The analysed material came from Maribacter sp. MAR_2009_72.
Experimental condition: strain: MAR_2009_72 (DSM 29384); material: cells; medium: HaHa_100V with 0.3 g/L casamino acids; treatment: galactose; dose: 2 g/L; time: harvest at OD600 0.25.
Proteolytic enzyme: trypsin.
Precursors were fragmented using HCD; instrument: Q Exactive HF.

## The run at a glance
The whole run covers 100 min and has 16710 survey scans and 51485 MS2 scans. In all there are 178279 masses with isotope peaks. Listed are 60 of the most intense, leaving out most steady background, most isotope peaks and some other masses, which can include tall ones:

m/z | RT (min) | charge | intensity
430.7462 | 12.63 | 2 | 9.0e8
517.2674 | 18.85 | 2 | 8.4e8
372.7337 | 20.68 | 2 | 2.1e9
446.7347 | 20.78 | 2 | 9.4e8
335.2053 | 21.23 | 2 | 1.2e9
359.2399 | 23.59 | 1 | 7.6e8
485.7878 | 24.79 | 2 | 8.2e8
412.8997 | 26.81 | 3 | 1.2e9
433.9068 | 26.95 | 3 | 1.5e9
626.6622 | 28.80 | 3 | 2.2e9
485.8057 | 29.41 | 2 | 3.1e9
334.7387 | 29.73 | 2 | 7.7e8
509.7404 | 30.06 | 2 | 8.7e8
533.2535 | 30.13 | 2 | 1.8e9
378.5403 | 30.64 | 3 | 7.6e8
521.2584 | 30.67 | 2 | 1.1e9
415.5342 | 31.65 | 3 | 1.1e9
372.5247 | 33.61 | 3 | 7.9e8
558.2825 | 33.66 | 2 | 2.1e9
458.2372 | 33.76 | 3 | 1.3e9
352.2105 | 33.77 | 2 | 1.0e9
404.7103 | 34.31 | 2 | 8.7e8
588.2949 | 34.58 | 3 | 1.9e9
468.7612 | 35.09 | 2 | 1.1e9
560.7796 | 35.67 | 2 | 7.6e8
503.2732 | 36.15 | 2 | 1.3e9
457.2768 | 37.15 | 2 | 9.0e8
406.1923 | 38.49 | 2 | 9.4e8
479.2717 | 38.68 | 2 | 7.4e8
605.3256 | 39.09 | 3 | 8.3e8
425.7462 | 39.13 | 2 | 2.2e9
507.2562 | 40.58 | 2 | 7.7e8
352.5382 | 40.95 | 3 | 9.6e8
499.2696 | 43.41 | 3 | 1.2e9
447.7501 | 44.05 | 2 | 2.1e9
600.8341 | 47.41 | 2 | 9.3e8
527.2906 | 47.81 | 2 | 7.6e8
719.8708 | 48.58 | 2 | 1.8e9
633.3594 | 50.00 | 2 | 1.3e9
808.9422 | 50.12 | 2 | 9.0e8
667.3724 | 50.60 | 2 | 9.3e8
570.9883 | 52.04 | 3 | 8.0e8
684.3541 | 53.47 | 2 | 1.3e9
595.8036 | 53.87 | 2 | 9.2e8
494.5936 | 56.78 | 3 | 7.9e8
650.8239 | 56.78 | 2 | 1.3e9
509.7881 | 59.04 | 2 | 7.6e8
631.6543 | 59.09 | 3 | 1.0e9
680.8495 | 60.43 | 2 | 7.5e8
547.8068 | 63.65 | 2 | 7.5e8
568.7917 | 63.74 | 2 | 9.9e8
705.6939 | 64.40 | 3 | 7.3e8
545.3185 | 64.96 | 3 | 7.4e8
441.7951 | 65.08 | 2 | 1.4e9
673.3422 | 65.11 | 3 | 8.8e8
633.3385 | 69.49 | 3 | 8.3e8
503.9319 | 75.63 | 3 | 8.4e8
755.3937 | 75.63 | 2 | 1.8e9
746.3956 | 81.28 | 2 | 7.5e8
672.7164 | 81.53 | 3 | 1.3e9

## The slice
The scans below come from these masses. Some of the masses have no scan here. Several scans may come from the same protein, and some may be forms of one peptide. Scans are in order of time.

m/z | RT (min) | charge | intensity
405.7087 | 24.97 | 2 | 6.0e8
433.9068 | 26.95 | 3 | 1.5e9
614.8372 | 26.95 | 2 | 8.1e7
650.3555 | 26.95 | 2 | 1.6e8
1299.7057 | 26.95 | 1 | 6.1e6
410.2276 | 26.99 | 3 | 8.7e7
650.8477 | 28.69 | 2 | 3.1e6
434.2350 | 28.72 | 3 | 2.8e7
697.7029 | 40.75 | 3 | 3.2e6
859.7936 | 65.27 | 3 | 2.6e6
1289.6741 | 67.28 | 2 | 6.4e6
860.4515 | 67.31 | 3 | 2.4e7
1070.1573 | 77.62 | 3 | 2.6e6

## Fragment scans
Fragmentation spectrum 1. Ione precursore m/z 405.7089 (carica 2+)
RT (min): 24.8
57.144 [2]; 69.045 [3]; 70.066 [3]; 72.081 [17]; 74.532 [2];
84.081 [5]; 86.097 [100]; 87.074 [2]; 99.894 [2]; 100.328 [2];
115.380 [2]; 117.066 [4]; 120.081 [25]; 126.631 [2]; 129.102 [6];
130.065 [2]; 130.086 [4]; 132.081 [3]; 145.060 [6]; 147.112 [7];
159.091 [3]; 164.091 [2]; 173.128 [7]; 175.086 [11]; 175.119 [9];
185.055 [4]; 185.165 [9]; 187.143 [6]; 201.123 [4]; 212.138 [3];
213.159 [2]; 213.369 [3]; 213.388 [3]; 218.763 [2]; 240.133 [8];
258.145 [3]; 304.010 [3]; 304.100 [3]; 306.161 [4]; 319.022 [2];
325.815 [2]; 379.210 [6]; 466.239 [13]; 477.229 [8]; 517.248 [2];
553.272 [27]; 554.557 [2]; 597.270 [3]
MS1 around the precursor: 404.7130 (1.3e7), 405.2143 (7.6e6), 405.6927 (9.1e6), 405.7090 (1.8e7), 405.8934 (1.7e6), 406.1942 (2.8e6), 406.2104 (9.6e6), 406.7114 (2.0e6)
Peak labels:
175.119 → y1
379.210 → y3
466.239 → y4
553.272 → y5
145.060 → b2
258.145 → b3
240.133 → b3-H2O
117.066 → a2
173.128 → internal-SI-CO
201.123 → internal-SI
86.097 → imm(L/I)
120.081 → imm(F)
Plausible peptides: {"GSISSGFR": "75%", "something unlisted": "25%"}
Protein: Iron complex outermembrane recepter protein (SAMN05192545_1577, A0ABY0UEB9, Maribacter dokdonensis), if the peptide is right

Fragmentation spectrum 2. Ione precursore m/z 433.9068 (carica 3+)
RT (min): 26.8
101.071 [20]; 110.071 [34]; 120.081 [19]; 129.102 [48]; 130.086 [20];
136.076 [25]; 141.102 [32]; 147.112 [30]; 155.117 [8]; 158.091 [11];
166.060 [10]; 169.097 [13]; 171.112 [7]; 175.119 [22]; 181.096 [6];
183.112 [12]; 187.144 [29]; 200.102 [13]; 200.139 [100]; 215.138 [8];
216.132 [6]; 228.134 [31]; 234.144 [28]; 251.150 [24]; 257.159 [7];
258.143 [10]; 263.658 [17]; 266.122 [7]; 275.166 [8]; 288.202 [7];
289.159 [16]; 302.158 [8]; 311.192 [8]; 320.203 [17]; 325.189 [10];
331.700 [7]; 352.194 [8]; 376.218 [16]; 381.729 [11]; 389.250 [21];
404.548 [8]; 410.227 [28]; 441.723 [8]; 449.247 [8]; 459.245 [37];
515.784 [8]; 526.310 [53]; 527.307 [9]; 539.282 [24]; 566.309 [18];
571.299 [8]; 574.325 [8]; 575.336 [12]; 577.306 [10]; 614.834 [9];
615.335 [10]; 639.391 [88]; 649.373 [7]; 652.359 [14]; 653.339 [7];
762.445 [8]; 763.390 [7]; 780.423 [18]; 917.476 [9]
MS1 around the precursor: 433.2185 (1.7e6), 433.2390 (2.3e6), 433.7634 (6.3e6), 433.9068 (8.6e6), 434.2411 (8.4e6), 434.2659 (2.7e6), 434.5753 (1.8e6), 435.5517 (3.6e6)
Peak labels:
147.112 → y1
275.166 → y2
376.218 → y3
539.282 → y4
652.359 → y5
780.423 → y6
917.476 → y7
459.245 → y7²⁺
515.784 → y8²⁺
566.309 → y9²⁺
614.834 → y10²⁺
410.227 → y10³⁺
169.097 → b2
577.306 → b10²⁺
129.102 → y1-H2O
130.086 → y1-NH3
257.159 → y2-H2O
258.143 → y2-NH3
763.390 → y6-NH3
141.102 → a2
449.247 → internal-PTLH
101.071 → imm(Q)
110.071 → imm(H)
136.076 → imm(Y)
615.335 → y10²⁺+i
Plausible peptides: {"APTLHQIYTQK": "99%"}
Protein: Iron complex outermembrane recepter protein (SAMN05192545_1577, A0ABY0UEB9, Maribacter dokdonensis)

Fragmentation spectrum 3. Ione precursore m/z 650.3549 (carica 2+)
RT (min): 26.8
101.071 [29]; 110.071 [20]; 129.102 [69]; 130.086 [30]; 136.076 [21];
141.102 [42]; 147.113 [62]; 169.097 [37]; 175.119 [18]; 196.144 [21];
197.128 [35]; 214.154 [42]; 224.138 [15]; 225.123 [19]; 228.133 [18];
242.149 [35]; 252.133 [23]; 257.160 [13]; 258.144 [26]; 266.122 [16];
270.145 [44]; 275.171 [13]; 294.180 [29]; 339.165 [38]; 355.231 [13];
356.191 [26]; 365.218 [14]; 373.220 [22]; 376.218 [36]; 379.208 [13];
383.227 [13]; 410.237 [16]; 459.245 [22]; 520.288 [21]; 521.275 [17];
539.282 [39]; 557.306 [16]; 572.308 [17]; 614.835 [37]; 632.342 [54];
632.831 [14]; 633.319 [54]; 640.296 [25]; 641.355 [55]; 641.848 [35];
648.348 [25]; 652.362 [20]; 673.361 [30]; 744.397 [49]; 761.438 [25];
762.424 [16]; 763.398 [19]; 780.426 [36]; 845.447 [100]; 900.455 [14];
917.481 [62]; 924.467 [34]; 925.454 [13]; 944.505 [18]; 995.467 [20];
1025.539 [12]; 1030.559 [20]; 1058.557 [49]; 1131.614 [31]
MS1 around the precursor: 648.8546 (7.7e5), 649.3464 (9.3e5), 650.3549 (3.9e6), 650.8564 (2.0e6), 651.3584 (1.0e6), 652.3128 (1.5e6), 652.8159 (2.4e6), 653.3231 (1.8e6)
Same neutral mass as scan 2, in a different charge state and at about the same time. Shared peaks include that scan's y2, y3, y4, y5, y6, y7, y7²⁺ and y10²⁺.
Peak labels:
147.113 → y1
275.171 → y2
376.218 → y3
539.282 → y4
652.362 → y5
780.426 → y6
917.481 → y7
459.245 → y7²⁺
1030.559 → y8
1131.614 → y9
614.835 → y10²⁺
169.097 → b2
270.145 → b3
383.227 → b4
520.288 → b5
648.348 → b6
761.438 → b7
1025.539 → b9
129.102 → y1-H2O
130.086 → y1-NH3
257.160 → y2-H2O
258.144 → y2-NH3
521.275 → y4-H2O
763.398 → y6-NH3
900.455 → y7-NH3
557.306 → y9-H2O²⁺
252.133 → b3-H2O
365.218 → b4-H2O
744.397 → b7-NH3
141.102 → a2
242.149 → a3
355.231 → a4
641.355 → p-H2O²⁺
641.848 → p-NH3²⁺
266.122 → internal-HQ
379.208 → internal-LHQ
101.071 → imm(Q)
110.071 → imm(H)
136.076 → imm(Y)
Plausible peptides: {"APTLHQIYTQK": "99%"}
Protein: Iron complex outermembrane recepter protein (SAMN05192545_1577, A0ABY0UEB9, Maribacter dokdonensis)

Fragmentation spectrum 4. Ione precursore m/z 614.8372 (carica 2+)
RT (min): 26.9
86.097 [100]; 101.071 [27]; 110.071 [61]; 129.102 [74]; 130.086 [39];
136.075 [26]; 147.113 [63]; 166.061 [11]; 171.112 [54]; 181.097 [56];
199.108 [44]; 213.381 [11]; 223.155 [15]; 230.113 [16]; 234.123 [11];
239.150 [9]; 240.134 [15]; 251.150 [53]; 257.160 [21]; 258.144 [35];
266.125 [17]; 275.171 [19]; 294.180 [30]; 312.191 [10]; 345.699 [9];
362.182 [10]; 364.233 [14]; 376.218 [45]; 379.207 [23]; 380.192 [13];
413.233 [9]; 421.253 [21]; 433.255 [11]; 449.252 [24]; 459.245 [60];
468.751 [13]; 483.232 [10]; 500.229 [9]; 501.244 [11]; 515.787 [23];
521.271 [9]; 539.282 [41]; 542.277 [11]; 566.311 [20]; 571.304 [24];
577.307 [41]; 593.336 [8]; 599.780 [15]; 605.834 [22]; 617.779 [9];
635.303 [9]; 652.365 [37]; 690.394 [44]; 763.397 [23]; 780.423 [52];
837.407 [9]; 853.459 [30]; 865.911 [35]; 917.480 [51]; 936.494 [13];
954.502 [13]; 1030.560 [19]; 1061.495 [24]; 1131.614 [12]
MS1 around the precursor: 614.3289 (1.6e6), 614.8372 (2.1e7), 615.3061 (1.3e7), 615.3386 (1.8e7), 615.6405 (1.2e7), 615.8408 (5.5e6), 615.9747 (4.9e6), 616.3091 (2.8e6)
Compared with scan 3, this peptide measures about 71.04 Da lighter. The two peak together, so the shorter may have broken off the longer in the ion source. Shared peaks include that scan's y3, y4, y5, y6, y7, y7²⁺, y8 and y9. Moved by the same mass: scan 3's b3 to 199.108 (b2 here), b4 to 312.191 (b3 here), b5 to 449.252 (b4 here), b6 to 577.307 (b5 here), b7 to 690.394 (b6 here).
Peak labels:
147.113 → y1
275.171 → y2
376.218 → y3
539.282 → y4
652.365 → y5
780.423 → y6
917.480 → y7
459.245 → y7²⁺
1030.560 → y8
515.787 → y8²⁺
1131.614 → y9
566.311 → y9²⁺
199.108 → b2
312.191 → b3
449.252 → b4
577.307 → b5
690.394 → b6
345.699 → b6²⁺
853.459 → b7
954.502 → b8
129.102 → y1-H2O
130.086 → y1-NH3
257.160 → y2-H2O
258.144 → y2-NH3
521.271 → y4-H2O
763.397 → y6-NH3
181.097 → b2-H2O
294.180 → b3-H2O
936.494 → b8-H2O
468.751 → b8-H2O²⁺
171.112 → a2
421.253 → a4
605.834 → p-H2O²⁺
223.155 → internal-LH-CO
230.113 → internal-TQ
251.150 → internal-LH
266.125 → internal-HQ
379.207 → internal-LHQ
86.097 → imm(L/I)
101.071 → imm(Q)
110.071 → imm(H)
136.075 → imm(Y)
Plausible peptides: {"PTLHQIYTQK": "99%"}
Protein: Iron complex outermembrane recepter protein (SAMN05192545_1577, A0ABY0UEB9, Maribacter dokdonensis)

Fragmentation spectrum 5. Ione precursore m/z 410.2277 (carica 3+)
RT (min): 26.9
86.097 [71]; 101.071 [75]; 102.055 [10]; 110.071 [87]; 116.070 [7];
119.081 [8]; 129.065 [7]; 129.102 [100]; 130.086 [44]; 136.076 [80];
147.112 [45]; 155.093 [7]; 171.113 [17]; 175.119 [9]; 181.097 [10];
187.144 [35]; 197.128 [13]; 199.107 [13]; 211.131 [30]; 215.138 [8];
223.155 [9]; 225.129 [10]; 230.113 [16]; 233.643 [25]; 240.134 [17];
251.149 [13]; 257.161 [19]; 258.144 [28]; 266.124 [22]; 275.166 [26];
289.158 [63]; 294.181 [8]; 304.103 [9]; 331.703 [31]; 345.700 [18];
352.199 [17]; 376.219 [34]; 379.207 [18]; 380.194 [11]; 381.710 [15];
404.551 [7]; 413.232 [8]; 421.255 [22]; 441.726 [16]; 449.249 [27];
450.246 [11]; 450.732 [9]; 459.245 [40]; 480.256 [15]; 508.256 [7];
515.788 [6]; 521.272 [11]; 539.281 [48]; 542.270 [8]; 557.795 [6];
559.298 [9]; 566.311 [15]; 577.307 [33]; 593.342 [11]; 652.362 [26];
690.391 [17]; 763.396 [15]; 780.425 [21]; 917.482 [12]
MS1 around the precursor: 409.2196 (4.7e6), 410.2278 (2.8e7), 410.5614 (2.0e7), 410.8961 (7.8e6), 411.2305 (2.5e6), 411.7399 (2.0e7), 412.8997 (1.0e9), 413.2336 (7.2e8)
Same neutral mass as scan 4, at another charge and at about the same time. Shared peaks include that scan's y3, y4, y5, y6, y7, y7²⁺, y8²⁺ and y9²⁺.
Peak labels:
147.112 → y1
376.219 → y3
539.281 → y4
652.362 → y5
780.425 → y6
917.482 → y7
459.245 → y7²⁺
515.788 → y8²⁺
566.311 → y9²⁺
199.107 → b2
449.249 → b4
225.129 → b4²⁺
577.307 → b5
289.158 → b5²⁺
690.391 → b6
345.700 → b6²⁺
129.102 → y1-H2O
130.086 → y1-NH3
257.161 → y2-H2O
258.144 → y2-NH3
521.272 → y4-H2O
763.396 → y6-NH3
381.710 → y6-H2O²⁺
450.732 → y7-NH3²⁺
557.795 → y9-NH3²⁺
181.097 → b2-H2O
294.181 → b3-H2O
559.298 → b5-H2O
171.113 → a2
421.255 → a4
404.551 → p-NH3³⁺
187.144 → internal-TL-CO
197.128 → internal-TL-H2O
215.138 → internal-TL
223.155 → internal-LH-CO
230.113 → internal-TQ
251.149 → internal-LH
266.124 → internal-HQ
352.199 → internal-TLH
379.207 → internal-LHQ
480.256 → internal-TLHQ
542.270 → internal-HQIY
86.097 → imm(L/I)
101.071 → imm(Q)
110.071 → imm(H)
136.076 → imm(Y)
Plausible peptides: {"PTLHQIYTQK": "99%"}
Protein: Iron complex outermembrane recepter protein (SAMN05192545_1577, A0ABY0UEB9, Maribacter dokdonensis)

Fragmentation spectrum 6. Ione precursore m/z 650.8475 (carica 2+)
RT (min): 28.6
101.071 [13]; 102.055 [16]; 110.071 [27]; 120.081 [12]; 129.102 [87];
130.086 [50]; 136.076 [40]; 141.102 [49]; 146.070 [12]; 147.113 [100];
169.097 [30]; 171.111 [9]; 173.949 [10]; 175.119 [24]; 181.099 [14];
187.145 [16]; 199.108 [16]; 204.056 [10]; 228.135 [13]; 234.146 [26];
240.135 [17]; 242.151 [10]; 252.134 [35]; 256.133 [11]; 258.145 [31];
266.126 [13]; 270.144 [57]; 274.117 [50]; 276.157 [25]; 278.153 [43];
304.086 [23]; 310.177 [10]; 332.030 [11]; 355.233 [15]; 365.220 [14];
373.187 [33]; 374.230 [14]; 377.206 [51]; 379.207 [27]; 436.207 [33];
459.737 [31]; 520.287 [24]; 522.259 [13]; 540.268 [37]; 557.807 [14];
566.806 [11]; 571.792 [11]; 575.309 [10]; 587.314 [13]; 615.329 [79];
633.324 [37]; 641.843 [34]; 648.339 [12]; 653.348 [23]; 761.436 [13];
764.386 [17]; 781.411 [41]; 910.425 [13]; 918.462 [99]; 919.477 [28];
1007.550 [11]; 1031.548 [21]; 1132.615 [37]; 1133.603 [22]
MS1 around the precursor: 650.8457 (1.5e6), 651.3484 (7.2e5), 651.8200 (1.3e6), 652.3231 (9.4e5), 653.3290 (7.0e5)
Against scan 2, this peptide measures about 0.98 Da heavier. Recurring here: that scan's b2 and y1. Moved by the same mass: scan 2's y3 to 377.206, y4 to 540.268, y5 to 653.348, y6 to 781.411, y7 to 918.462.
Peak labels:
147.113 → y1
276.157 → y2
377.206 → y3
540.268 → y4
653.348 → y5
781.411 → y6
918.462 → y7
459.737 → y7²⁺
1031.548 → y8
1132.615 → y9
566.806 → y9²⁺
615.329 → y10²⁺
169.097 → b2
270.144 → b3
520.287 → b5
648.339 → b6
761.436 → b7
129.102 → y1-H2O
130.086 → y1-NH3
258.145 → y2-H2O
522.259 → y4-H2O
764.386 → y6-NH3
557.807 → y9-H2O²⁺
252.134 → b3-H2O
365.220 → b4-H2O
1007.550 → b9-H2O
141.102 → a2
242.151 → a3
641.843 → p-H2O²⁺
171.111 → internal-PT-CO
181.099 → internal-PT-H2O
199.108 → internal-PT
266.126 → internal-HQ
379.207 → internal-LHQ
101.071 → imm(Q)
110.071 → imm(H)
136.076 → imm(Y)
Plausible peptides: {"APTLHQIYTQ[Deamidated]K": "99%"}
Protein: Iron complex outermembrane recepter protein (SAMN05192545_1577, A0ABY0UEB9, Maribacter dokdonensis)

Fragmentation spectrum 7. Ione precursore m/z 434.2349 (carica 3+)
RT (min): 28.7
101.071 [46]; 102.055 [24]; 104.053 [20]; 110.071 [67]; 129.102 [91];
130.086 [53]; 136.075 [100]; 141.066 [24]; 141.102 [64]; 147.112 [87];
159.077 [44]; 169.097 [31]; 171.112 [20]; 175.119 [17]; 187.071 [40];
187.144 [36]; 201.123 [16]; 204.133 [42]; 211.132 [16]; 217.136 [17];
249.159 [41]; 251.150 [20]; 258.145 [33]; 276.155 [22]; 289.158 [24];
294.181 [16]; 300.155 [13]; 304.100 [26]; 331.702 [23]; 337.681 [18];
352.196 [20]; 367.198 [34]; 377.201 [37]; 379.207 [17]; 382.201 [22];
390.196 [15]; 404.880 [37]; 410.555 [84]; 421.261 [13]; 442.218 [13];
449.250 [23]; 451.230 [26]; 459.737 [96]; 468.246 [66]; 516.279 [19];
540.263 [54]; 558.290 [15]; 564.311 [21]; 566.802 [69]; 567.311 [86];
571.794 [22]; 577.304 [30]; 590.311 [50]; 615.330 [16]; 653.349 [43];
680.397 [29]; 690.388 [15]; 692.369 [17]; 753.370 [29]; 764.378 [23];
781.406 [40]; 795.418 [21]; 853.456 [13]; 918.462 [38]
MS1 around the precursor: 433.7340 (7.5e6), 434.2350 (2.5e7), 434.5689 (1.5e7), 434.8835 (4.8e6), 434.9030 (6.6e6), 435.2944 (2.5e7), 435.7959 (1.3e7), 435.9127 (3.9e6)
The same neutral mass as scan 6, in a different charge state and at about the same time. Shared peaks include scan 6's y3, y4, y5, y6, y7, y7²⁺, y9²⁺ and y10²⁺.
Peak labels:
147.112 → y1
276.155 → y2
377.201 → y3
540.263 → y4
653.349 → y5
781.406 → y6
918.462 → y7
459.737 → y7²⁺
516.279 → y8²⁺
566.802 → y9²⁺
615.330 → y10²⁺
410.555 → y10³⁺
169.097 → b2
129.102 → y1-H2O
130.086 → y1-NH3
258.145 → y2-H2O
764.378 → y6-NH3
382.201 → y6-H2O²⁺
558.290 → y9-NH3²⁺
141.102 → a2
251.150 → internal-LH
352.196 → internal-TLH
379.207 → internal-LHQ
449.250 → internal-PTLH
577.304 → internal-PTLHQ
690.388 → internal-PTLHQI
101.071 → imm(Q)
110.071 → imm(H)
136.075 → imm(Y)
Plausible peptides: {"APTLHQIYTQ[Deamidated]K": "99%"}
Protein: Iron complex outermembrane recepter protein (SAMN05192545_1577, A0ABY0UEB9, Maribacter dokdonensis)

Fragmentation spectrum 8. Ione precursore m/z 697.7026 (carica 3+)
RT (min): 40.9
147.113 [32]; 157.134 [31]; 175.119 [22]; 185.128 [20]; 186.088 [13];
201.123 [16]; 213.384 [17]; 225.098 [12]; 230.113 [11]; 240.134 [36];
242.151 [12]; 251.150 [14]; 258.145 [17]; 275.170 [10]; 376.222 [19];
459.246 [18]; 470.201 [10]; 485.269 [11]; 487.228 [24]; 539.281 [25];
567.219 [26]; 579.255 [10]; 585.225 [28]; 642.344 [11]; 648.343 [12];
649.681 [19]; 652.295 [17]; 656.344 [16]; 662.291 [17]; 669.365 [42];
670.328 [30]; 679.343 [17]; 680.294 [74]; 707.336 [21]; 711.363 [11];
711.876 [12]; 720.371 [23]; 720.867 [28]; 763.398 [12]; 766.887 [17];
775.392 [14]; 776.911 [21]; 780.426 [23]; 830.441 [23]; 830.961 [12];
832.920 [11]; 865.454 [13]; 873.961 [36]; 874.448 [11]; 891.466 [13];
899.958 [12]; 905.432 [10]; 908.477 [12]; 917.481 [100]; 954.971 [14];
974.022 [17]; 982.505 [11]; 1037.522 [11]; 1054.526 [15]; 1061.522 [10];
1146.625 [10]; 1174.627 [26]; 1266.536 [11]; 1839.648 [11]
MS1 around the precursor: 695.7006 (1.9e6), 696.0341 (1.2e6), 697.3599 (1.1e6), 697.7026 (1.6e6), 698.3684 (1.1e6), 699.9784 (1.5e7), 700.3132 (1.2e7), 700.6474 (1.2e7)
Against scan 2, the neutral mass is about 791.39 Da heavier. Shared peaks include that scan's y1, y2, y3, y4, y6, y7 and y7²⁺.
Peak labels:
147.113 → y1
275.170 → y2
376.222 → y3
539.281 → y4
780.426 → y6
917.481 → y7
459.246 → y7²⁺
830.441 → y14²⁺
873.961 → y15²⁺
974.022 → y17²⁺
649.681 → y17³⁺
258.145 → b3
1061.522 → b11
1174.627 → b12
656.344 → b13²⁺
720.371 → b14²⁺
776.911 → b15²⁺
763.398 → y6-NH3
865.454 → y15-NH3²⁺
908.477 → y16-H2O²⁺
240.134 → b3-H2O
711.363 → b14-H2O²⁺
899.958 → b17-H2O²⁺
1146.625 → a12
201.123 → internal-SI
230.113 → internal-TQ
242.151 → internal-QI
251.150 → internal-LH
720.867 → b14²⁺+i
Plausible peptides: {"GSISSGFRAPTLHQIYTQK": "99%"}
Protein: Iron complex outermembrane recepter protein (SAMN05192545_1577, A0ABY0UEB9, Maribacter dokdonensis)

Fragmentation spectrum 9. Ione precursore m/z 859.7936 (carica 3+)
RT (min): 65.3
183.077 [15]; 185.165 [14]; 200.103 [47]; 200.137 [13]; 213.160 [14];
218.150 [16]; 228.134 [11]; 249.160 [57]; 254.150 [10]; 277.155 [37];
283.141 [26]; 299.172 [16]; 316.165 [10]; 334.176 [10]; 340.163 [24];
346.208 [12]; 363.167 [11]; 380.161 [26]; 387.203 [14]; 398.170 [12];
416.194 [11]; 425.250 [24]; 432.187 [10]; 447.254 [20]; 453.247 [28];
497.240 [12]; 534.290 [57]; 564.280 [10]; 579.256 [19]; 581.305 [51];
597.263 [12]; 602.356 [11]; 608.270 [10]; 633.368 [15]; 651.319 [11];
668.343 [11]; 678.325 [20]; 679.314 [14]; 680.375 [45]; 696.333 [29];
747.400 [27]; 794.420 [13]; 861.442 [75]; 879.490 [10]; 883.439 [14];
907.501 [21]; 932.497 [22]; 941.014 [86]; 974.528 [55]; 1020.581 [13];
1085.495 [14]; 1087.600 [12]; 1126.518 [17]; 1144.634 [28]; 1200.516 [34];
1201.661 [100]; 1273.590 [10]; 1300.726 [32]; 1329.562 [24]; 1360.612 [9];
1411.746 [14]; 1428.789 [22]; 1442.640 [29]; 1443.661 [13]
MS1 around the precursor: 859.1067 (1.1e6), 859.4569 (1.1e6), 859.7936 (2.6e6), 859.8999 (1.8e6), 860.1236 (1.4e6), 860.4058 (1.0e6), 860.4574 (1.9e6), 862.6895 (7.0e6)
Peak labels:
218.150 → y2
346.208 → y3
447.254 → y4
534.290 → y5
747.400 → y7
861.442 → y8
974.528 → y9
1087.600 → y10
1144.634 → y11
1201.661 → y12
1300.726 → y13
1428.789 → y14
941.014 → y19²⁺
200.103 → b2
363.167 → b3
597.263 → b5
696.333 → b6
1411.746 → y14-NH3
932.497 → y19-NH3²⁺
183.077 → b2-NH3
432.187 → b4-H2O
579.256 → b5-H2O
678.325 → b6-H2O
679.314 → b6-NH3
668.343 → a6
228.134 → internal-QV
254.150 → internal-VPG
283.141 → internal-PGQ
299.172 → internal-QGI
316.165 → internal-SFV-H2O
334.176 → internal-SFV
340.163 → internal-PGQG
380.161 → internal-YSF-H2O
398.170 → internal-YSF
453.247 → internal-PGQGI
497.240 → internal-YSFV
581.305 → internal-PGQGIQ
Plausible peptides: {"AQYSFVPGQGIQVGGLINNVSTQAK isolated at M+1": "99%"}
Protein: Iron complex outermembrane recepter protein (SAMN05192545_1577, A0ABY0UEB9, Maribacter dokdonensis)

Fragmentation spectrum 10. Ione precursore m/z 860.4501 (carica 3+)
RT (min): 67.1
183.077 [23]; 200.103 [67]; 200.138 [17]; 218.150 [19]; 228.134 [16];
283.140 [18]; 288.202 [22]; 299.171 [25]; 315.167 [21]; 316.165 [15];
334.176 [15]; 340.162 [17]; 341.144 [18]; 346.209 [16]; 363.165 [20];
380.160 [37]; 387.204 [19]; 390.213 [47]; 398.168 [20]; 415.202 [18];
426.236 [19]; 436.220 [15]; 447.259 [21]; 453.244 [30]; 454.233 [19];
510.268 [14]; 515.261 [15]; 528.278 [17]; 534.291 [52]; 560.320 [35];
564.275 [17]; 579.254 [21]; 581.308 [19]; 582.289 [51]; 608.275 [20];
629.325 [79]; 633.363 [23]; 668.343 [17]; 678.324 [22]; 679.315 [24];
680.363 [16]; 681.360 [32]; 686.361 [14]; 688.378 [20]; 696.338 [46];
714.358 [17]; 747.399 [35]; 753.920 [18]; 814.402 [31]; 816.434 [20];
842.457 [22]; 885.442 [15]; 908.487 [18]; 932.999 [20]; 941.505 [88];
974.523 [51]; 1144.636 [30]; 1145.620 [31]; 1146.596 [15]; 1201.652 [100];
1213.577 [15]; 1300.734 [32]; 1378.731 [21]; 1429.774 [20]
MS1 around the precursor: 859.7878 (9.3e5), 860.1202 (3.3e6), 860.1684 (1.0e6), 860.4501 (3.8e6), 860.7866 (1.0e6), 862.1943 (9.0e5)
Peak labels:
218.150 → y2
346.209 → y3
447.259 → y4
534.291 → y5
633.363 → y6
747.399 → y7
974.523 → y9
1144.636 → y11
1201.652 → y12
1300.734 → y13
1429.774 → y14
941.505 → y19²⁺
200.103 → b2
363.165 → b3
696.338 → b6
200.138 → y2-H2O
932.999 → y19-NH3²⁺
183.077 → b2-NH3
579.254 → b5-H2O
678.324 → b6-H2O
679.315 → b6-NH3
668.343 → a6
228.134 → internal-IN
283.140 → internal-PGQ
299.171 → internal-QGI
316.165 → internal-SFV-H2O
334.176 → internal-SFV
340.162 → internal-PGQG
453.244 → internal-PGQGI
582.289 → internal-PGQGIQ[Deamidated]
Plausible peptides: {"AQYSFVPGQGIQ[Deamidated]VGGLINNVSTQAK isolated at M+2": "70%", "AQYSFVPGQ[Deamidated]GIQVGGLINNVSTQAK isolated at M+2": "20%"}
Protein: Iron complex outermembrane recepter protein (SAMN05192545_1577, A0ABY0UEB9, Maribacter dokdonensis)

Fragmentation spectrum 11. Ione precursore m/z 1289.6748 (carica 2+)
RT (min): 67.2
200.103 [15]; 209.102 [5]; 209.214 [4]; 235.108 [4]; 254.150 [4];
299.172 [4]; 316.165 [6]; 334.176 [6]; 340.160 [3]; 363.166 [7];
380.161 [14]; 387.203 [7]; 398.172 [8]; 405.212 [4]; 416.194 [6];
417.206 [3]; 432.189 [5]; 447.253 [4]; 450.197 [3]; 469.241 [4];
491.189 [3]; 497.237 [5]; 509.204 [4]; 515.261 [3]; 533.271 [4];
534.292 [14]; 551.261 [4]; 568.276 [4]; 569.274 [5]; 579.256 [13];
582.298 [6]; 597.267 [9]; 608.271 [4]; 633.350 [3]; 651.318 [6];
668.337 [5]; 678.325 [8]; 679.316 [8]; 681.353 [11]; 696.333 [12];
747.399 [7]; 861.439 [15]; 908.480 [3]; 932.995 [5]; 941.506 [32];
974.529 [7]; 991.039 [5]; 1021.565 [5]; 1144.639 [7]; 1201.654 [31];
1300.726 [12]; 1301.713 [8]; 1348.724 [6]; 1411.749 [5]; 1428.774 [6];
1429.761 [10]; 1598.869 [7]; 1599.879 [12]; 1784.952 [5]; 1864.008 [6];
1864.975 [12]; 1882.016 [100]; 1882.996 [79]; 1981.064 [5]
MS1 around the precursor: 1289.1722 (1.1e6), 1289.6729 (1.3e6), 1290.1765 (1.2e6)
Peak labels:
447.253 → y4
534.292 → y5
633.350 → y6
747.399 → y7
861.439 → y8
974.529 → y9
1144.639 → y11
1201.654 → y12
1300.726 → y13
1429.761 → y14
1599.879 → y16
1784.952 → y18
1882.016 → y19
941.506 → y19²⁺
1981.064 → y20
991.039 → y20²⁺
200.103 → b2
363.166 → b3
450.197 → b4
597.267 → b5
696.333 → b6
1411.749 → y14-H2O
1864.008 → y19-H2O
1864.975 → y19-NH3
932.995 → y19-NH3²⁺
432.189 → b4-H2O
579.256 → b5-H2O
678.325 → b6-H2O
679.316 → b6-NH3
569.274 → a5
668.337 → a6
235.108 → internal-SF
254.150 → internal-VPG
299.172 → internal-QGI
316.165 → internal-SFV-H2O
334.176 → internal-SFV
340.160 → internal-PGQG
380.161 → internal-YSF-H2O
398.172 → internal-YSF
497.237 → internal-YSFV
Plausible peptides: {"AQYSFVPGQGIQ[Deamidated]VGGLINNVSTQAK isolated at M+1": "70%", "AQYSFVPGQ[Deamidated]GIQVGGLINNVSTQAK isolated at M+1": "20%"}
Protein: Iron complex outermembrane recepter protein (SAMN05192545_1577, A0ABY0UEB9, Maribacter dokdonensis)

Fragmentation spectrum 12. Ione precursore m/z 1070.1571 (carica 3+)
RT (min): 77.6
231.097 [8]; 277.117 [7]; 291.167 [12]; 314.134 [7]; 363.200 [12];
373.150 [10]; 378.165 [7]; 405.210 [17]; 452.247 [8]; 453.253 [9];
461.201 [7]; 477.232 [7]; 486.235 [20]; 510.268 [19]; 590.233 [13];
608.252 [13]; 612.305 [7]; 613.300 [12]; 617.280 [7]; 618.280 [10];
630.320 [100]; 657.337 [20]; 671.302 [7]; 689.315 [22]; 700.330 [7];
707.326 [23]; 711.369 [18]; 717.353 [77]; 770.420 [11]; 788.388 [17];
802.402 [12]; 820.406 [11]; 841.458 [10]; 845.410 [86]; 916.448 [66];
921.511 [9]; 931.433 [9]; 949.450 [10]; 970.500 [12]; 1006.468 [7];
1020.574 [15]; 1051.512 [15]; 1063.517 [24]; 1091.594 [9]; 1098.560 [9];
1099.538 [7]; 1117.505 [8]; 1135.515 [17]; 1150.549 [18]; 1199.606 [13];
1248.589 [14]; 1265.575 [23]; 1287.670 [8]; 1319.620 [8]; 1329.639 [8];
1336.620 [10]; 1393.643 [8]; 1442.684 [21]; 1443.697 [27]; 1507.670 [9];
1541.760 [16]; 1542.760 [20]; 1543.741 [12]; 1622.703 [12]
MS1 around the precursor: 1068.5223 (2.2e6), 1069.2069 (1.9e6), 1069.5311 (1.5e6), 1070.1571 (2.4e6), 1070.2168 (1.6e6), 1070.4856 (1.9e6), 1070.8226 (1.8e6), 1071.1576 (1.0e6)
Peak labels:
291.167 → y3
405.210 → y4
630.320 → y6
717.353 → y7
788.388 → y8
845.410 → y9
916.448 → y10
1063.517 → y11
1150.549 → y12
1265.575 → y13
1336.620 → y14
1393.643 → y15
1507.670 → y17
1622.703 → y18
231.097 → b2
608.252 → b5
612.305 → y6-H2O
613.300 → y6-NH3
700.330 → y7-NH3
314.134 → b3-H2O
461.201 → b4-H2O
277.117 → internal-FE
378.165 → internal-ETF
Plausible peptides: {"TETFEIIEGELASYDGGGADSFAGASPQNSGK isolated at M+3": "99%"}
Protein: Iron complex outermembrane recepter protein (SAMN05192545_1577, A0ABY0UEB9, Maribacter dokdonensis)

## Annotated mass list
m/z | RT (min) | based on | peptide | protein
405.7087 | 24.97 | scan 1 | GSISSGFR (uncertain) | Iron complex outermembrane recepter protein (A0ABY0UEB9), if the peptide is right
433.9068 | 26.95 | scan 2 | APTLHQIYTQK | Iron complex outermembrane recepter protein (A0ABY0UEB9)
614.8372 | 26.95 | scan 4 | PTLHQIYTQK | Iron complex outermembrane recepter protein (A0ABY0UEB9)
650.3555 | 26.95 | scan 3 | APTLHQIYTQK | Iron complex outermembrane recepter protein (A0ABY0UEB9)
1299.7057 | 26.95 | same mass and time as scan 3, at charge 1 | APTLHQIYTQK | Iron complex outermembrane recepter protein (A0ABY0UEB9)
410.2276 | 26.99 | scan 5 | PTLHQIYTQK | Iron complex outermembrane recepter protein (A0ABY0UEB9)
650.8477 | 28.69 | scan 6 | APTLHQIYTQ[Deamidated]K | Iron complex outermembrane recepter protein (A0ABY0UEB9)
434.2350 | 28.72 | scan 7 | APTLHQIYTQ[Deamidated]K | Iron complex outermembrane recepter protein (A0ABY0UEB9)
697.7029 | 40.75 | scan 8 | GSISSGFRAPTLHQIYTQK | Iron complex outermembrane recepter protein (A0ABY0UEB9)
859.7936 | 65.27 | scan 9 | AQYSFVPGQGIQVGGLINNVSTQAK isolated at M+1 | Iron complex outermembrane recepter protein (A0ABY0UEB9)
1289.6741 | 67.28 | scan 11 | AQYSFVPGQGIQ[Deamidated]VGGLINNVSTQAK isolated at M+1 (uncertain) | Iron complex outermembrane recepter protein (A0ABY0UEB9)
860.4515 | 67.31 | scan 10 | AQYSFVPGQGIQ[Deamidated]VGGLINNVSTQAK isolated at M+2 (uncertain) | Iron complex outermembrane recepter protein (A0ABY0UEB9)
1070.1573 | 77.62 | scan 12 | TETFEIIEGELASYDGGGADSFAGASPQNSGK isolated at M+3 | Iron complex outermembrane recepter protein (A0ABY0UEB9)

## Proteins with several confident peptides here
- Scans 2, 3, 4, 5, 6, 7, 8, 9, 10, 11 and 12: 5 peptides of Iron complex outermembrane recepter protein (SAMN05192545_1577, A0ABY0UEB9, Maribacter dokdonensis). These scans cover residues 625-656 and 712-755 of its 1039 residues. Scan 1 may belong here too.